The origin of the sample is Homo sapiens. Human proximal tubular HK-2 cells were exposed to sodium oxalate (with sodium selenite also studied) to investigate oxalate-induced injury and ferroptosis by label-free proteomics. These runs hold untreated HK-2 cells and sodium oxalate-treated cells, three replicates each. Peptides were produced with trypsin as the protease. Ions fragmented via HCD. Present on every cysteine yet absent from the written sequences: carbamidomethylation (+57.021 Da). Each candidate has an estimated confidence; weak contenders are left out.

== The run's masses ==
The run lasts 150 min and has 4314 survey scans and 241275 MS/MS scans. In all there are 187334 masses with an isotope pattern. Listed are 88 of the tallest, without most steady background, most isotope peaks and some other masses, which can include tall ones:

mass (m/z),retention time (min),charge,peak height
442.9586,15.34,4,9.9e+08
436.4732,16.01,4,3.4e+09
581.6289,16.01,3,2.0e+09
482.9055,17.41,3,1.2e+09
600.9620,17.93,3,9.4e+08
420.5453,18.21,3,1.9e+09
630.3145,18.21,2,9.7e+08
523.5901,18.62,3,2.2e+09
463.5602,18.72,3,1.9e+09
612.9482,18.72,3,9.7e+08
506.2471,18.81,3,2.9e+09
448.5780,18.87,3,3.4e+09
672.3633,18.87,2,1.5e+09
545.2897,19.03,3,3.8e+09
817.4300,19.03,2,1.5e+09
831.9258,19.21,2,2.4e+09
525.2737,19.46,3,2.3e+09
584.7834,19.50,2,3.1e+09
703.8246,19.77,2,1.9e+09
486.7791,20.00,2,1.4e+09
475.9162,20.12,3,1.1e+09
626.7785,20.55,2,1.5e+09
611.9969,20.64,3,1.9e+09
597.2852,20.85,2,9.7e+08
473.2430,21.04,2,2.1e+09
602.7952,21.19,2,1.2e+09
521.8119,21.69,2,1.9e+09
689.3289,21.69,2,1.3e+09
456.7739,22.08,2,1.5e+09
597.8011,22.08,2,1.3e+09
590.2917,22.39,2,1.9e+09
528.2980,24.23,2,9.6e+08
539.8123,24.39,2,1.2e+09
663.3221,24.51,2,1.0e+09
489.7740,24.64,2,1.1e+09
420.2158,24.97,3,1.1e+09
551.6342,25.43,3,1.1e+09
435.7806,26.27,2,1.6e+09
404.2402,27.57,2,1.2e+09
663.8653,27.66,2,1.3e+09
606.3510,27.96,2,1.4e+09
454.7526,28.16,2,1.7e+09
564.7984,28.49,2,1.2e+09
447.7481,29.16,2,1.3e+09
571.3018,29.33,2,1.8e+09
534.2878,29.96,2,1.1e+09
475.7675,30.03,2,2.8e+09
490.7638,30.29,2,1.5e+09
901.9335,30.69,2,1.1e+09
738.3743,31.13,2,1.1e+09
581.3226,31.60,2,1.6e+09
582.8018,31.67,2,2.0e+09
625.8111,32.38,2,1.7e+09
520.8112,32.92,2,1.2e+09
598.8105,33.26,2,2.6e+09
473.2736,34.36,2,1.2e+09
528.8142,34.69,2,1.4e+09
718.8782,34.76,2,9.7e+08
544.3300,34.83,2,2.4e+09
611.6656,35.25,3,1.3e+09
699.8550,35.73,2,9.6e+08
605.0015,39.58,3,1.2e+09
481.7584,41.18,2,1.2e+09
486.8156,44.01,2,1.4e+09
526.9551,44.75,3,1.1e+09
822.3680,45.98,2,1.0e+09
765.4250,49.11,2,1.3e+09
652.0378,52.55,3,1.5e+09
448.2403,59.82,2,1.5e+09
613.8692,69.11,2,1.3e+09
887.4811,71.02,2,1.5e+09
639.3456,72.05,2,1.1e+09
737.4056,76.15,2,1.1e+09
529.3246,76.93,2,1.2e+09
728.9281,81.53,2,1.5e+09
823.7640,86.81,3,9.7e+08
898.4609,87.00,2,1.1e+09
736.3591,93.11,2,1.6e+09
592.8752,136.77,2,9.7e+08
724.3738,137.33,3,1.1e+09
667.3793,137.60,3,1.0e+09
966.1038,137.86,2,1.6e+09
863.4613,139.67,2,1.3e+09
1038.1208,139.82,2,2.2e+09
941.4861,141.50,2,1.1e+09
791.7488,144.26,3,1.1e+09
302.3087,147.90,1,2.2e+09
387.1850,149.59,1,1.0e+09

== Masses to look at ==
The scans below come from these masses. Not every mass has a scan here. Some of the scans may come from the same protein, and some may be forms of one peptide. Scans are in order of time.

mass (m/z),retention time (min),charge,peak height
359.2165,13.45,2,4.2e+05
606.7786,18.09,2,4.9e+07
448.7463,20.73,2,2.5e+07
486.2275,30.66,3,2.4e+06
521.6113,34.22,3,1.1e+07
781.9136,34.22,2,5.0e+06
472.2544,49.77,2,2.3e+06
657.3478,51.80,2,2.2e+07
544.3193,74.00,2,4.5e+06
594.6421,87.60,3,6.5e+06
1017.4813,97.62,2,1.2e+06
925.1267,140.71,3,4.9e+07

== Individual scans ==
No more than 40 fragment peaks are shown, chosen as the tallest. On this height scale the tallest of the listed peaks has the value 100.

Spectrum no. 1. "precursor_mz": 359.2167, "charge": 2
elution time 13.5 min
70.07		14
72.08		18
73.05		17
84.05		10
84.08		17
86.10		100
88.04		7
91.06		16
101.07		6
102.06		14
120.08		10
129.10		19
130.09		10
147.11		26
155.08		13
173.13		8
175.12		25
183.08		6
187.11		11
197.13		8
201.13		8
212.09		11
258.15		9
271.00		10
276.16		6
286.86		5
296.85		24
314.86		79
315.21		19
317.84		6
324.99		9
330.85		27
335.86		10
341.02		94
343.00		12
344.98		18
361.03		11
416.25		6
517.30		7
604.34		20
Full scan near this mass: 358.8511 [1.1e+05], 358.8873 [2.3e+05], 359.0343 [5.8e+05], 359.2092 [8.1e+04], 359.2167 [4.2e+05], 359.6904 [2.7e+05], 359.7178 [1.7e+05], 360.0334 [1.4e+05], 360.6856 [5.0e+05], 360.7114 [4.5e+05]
Labelled peaks: 147.11 [y1], 315.21 [y3], 416.25 [y4], 517.30 [y5], 604.34 [y6], 201.13 [b2], 129.10 [y1-H2O], 130.09 [y1-NH3], 173.13 [a2], 70.07 [imm P], 84.08 [imm K-NH3], 86.10 [imm L/I]
Match: ISTTPAK, near certain

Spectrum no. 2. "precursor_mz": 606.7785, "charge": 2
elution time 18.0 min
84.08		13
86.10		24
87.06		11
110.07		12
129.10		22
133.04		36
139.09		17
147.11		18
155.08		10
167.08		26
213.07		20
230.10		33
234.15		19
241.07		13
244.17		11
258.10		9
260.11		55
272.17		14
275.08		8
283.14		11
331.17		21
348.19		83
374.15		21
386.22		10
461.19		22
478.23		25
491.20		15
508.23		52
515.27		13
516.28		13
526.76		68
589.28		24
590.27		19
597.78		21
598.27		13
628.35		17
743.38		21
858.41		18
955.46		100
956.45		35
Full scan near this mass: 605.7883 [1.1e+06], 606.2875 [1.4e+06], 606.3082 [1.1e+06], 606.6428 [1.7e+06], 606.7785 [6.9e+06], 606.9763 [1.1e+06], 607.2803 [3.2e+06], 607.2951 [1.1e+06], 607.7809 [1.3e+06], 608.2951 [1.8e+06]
Labelled peaks: 272.17 [y2], 386.22 [y3], 515.27 [y4], 628.35 [y5], 743.38 [y6], 858.41 [y7], 955.46 [y8], 478.23 [y8^2], 526.76 [y9^2], 258.10 [b2], 133.04 [a1], 230.10 [a2], 597.78 [precursor-H2O^2], 598.27 [precursor-NH3^2], 86.10 [imm L/I], 87.06 [imm N]
Match: CPPDDIENPR, near certain

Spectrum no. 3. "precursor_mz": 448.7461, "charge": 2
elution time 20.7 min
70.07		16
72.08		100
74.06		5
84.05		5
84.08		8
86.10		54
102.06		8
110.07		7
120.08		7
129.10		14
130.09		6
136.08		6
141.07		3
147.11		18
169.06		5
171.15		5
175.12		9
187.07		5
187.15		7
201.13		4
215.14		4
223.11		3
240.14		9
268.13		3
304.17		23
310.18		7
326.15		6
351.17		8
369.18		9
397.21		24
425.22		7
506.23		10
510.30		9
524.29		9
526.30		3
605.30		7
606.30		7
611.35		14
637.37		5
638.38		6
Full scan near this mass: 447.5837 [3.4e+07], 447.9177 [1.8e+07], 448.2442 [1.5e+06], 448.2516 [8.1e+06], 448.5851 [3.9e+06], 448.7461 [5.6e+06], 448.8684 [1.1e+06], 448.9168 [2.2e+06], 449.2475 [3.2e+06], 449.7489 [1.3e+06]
Labelled peaks: 147.11 [y1], 310.18 [y2], 397.21 [y3], 510.30 [y4], 611.35 [y5], 187.07 [b2], 129.10 [y1-H2O], 130.09 [y1-NH3], 169.06 [b2-H2O], 268.13 [b3-H2O], 369.18 [b4-H2O], 102.06 [a1], 187.15 [int. TI-CO], 201.13 [int. VT], 215.14 [int. TI], 72.08 [imm V], 74.06 [imm T], 84.05 [imm E-H2O], 84.08 [imm K-NH3], 86.10 [imm L/I], 136.08 [imm Y]
Match: EGVTISYK, near certain

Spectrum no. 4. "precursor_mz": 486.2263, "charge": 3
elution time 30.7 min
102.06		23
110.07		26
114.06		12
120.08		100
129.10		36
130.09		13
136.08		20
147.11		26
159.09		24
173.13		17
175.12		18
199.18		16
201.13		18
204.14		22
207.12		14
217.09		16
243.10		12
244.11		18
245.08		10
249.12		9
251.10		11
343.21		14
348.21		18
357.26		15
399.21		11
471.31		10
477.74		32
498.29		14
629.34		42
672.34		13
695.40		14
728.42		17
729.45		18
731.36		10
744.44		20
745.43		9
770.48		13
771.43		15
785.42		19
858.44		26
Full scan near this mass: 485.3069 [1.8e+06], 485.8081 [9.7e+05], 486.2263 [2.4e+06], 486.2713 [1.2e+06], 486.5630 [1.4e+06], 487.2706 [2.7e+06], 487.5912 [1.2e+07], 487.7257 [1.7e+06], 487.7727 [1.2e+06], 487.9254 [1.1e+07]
Labelled peaks: 147.11 [y1], 204.14 [y2], 731.36 [y7], 129.10 [y1-H2O], 130.09 [y1-NH3], 207.12 [a2], 110.07 [imm H], 120.08 [imm F]
Match: FSTDAGFHFAGDGK, long shot; alternatively EPSDTSSAFESTAK, long shot
More than one peptide fits the precursor and some of the fragments.

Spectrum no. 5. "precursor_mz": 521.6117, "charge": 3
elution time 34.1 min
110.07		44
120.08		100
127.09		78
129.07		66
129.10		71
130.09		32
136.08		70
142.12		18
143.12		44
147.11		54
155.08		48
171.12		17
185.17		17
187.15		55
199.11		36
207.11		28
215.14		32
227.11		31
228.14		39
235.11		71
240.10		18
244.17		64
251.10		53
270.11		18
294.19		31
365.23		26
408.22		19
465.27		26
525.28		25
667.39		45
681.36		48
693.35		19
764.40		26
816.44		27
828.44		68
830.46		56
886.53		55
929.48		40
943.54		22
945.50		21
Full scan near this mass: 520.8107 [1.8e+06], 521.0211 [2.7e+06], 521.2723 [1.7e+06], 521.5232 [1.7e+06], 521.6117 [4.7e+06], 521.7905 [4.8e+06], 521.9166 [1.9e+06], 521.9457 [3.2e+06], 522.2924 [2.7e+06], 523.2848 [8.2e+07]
Labelled peaks: 147.11 [y1], 667.39 [y6], 830.46 [y7], 943.54 [y8], 129.07 [b2], 129.10 [y1-H2O], 130.09 [y1-NH3], 240.10 [b3-H2O], 110.07 [imm H], 120.08 [imm F], 136.08 [imm Y]
Match: GAEQSFLYGNHVLK, very likely

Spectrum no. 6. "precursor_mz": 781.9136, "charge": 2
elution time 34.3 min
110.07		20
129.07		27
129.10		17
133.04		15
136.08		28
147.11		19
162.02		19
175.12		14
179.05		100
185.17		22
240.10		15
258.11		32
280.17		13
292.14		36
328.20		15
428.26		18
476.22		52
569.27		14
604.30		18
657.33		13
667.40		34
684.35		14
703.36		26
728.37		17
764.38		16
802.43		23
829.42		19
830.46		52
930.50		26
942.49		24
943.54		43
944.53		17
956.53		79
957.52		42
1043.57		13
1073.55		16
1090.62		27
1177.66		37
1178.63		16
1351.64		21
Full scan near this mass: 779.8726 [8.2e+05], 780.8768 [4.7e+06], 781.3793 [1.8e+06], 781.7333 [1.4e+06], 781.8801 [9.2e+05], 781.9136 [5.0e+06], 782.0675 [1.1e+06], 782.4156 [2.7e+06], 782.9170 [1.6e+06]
Same neutral mass as scan 5, at another charge and at about the same time. Shared peaks include that scan's b2, y1, y6, y7 and y8.
Labelled peaks: 147.11 [y1], 667.40 [y6], 830.46 [y7], 943.54 [y8], 1090.62 [y9], 1177.66 [y10], 129.07 [b2], 258.11 [b3], 129.10 [y1-H2O], 240.10 [b3-H2O], 110.07 [imm H], 136.08 [imm Y]
Match: GAEQSFLYGNHVLK, near certain

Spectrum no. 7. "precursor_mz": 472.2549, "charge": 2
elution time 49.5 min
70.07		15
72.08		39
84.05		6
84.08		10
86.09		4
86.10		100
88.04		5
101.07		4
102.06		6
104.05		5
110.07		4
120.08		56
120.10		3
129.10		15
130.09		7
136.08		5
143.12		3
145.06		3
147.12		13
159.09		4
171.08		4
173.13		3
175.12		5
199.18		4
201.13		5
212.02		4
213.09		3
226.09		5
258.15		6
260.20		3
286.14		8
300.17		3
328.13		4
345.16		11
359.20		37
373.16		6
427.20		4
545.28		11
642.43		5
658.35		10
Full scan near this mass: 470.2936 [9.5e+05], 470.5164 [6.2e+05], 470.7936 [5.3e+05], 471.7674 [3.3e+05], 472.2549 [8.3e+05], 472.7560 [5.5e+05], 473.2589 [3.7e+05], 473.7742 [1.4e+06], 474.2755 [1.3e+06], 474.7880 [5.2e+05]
Labelled peaks: 147.12 [y1], 359.20 [y3], 545.28 [y4], 658.35 [y5], 286.14 [b3], 129.10 [y1-H2O], 130.09 [y1-NH3], 88.04 [a1], 145.06 [a2], 258.15 [a3], 213.09 [int. PD], 300.17 [int. LW], 70.07 [imm P], 84.08 [imm K-NH3], 86.10 [imm L/I], 159.09 [imm W]
Match: DGILWPDK, very likely

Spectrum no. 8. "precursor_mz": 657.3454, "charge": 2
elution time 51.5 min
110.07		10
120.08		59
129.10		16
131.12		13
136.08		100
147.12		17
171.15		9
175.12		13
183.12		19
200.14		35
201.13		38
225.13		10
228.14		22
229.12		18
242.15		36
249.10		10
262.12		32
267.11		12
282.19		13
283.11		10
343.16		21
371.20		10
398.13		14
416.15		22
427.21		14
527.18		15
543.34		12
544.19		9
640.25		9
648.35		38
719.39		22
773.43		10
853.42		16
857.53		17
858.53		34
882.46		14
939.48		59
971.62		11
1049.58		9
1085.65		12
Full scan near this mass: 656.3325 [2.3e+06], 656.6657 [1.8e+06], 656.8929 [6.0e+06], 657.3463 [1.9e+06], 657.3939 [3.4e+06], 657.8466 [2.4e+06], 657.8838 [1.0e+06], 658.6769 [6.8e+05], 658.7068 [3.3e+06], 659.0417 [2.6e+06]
Labelled peaks: 175.12 [y1], 648.35 [y5], 719.39 [y6], 882.46 [y7], 939.48 [y8], 262.12 [b3], 120.08 [imm F], 136.08 [imm Y]
Match: GGFIGYAPYVNR, near certain

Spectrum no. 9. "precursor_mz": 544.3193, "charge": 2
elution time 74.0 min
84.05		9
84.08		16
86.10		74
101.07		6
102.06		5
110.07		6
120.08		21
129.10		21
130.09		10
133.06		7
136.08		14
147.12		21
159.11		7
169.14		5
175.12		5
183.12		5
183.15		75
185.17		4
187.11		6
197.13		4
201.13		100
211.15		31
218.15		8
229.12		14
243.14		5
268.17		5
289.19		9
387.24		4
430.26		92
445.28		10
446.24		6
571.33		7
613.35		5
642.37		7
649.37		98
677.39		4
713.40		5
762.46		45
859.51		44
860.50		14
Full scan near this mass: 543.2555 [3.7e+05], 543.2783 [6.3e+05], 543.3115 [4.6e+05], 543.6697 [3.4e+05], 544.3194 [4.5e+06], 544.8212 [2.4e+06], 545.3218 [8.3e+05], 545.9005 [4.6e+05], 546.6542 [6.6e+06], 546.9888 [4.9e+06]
Labelled peaks: 147.12 [y1], 218.15 [y2], 289.19 [y3], 445.28 [y5], 649.37 [y7], 762.46 [y8], 859.51 [y9], 430.26 [y9^2], 229.12 [b2], 129.10 [y1-H2O], 130.09 [y1-NH3], 201.13 [a2], 183.15 [int. IP-CO], 211.15 [int. IP], 268.17 [int. PLG], 571.33 [int. PLGFGV], 84.08 [imm K-NH3], 86.10 [imm L/I], 120.08 [imm F]
Match: DIPLGFGVAAK, near certain

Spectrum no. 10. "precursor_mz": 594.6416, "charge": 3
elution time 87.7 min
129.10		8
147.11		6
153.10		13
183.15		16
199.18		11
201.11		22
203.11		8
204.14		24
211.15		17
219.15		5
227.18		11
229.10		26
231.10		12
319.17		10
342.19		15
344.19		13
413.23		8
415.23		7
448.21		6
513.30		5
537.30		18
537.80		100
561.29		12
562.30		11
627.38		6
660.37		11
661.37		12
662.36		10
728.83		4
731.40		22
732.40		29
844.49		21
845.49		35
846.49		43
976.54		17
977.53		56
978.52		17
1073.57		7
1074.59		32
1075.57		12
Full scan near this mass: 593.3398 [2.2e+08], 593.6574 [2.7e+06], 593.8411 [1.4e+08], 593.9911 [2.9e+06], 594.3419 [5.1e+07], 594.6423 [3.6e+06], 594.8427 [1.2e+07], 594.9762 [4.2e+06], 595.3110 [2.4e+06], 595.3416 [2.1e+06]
Labelled peaks: 147.11 [y1], 204.14 [y2], 319.17 [y3], 728.83 [y14^2], 227.18 [b2], 129.10 [y1-H2O], 199.18 [a2]
Match: LLVFSTDAGFHFAGDGK, very likely

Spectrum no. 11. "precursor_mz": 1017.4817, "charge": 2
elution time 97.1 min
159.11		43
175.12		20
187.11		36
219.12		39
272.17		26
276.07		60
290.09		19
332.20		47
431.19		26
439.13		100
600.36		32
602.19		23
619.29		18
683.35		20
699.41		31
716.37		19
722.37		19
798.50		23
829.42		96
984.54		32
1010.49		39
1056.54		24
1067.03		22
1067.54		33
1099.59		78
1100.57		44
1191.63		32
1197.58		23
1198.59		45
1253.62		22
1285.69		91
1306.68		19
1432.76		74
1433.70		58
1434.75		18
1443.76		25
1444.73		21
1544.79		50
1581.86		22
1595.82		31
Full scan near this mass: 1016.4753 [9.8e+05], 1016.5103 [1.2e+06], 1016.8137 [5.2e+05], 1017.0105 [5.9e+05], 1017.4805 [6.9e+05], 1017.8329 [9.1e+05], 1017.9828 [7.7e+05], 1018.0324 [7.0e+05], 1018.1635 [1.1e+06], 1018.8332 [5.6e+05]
Labelled peaks: 175.12 [y1], 272.17 [y2], 600.36 [y5], 699.41 [y6], 798.50 [y7], 984.54 [y9], 1099.59 [y10], 1285.69 [y12], 1432.76 [y13], 1595.82 [y14], 276.07 [b2], 439.13 [b3], 602.19 [b4], 159.11 [int. SV-CO], 187.11 [int. SV]
Match: CDYYFSVDADVVLTNPR, near certain

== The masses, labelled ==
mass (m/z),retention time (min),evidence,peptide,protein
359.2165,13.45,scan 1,ISTTPAK,ITGB1
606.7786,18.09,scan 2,CPPDDIENPR,ITGB1
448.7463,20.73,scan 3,EGVTISYK,ITGB1
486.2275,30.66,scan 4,FSTDAGFHFAGDGK (only a guess),"ITGB1, if the peptide is right"
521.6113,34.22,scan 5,GAEQSFLYGNHVLK,NIP7
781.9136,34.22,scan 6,GAEQSFLYGNHVLK,NIP7
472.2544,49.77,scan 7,DGILWPDK,PLOD2
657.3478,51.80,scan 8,GGFIGYAPYVNR,PLOD2
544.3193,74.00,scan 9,DIPLGFGVAAK,NIP7
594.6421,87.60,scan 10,LLVFSTDAGFHFAGDGK,ITGB1
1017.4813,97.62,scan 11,CDYYFSVDADVVLTNPR,PLOD2
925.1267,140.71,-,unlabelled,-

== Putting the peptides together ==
- Scans 1, 2, 3 and 10: 4 peptides of Integrin beta-1 (ITGB1, P05556). These scans cover residues 75-84, 196-202, 273-289 and 391-398 of its 798 residues. Scan 4 may belong here too.
- Scans 5, 6 and 9: 2 peptides of 60S ribosome subunit biogenesis protein NIP7 homolog (NIP7, Q9Y221). These scans cover residues 102-115 and 138-148 of its 180 residues.
- Scans 7, 8 and 11: 3 peptides of Procollagen-lysine,2-oxoglutarate 5-dioxygenase 2 (PLOD2, O00469). These scans cover residues 141-148, 167-178 and 385-401 of its 737 residues.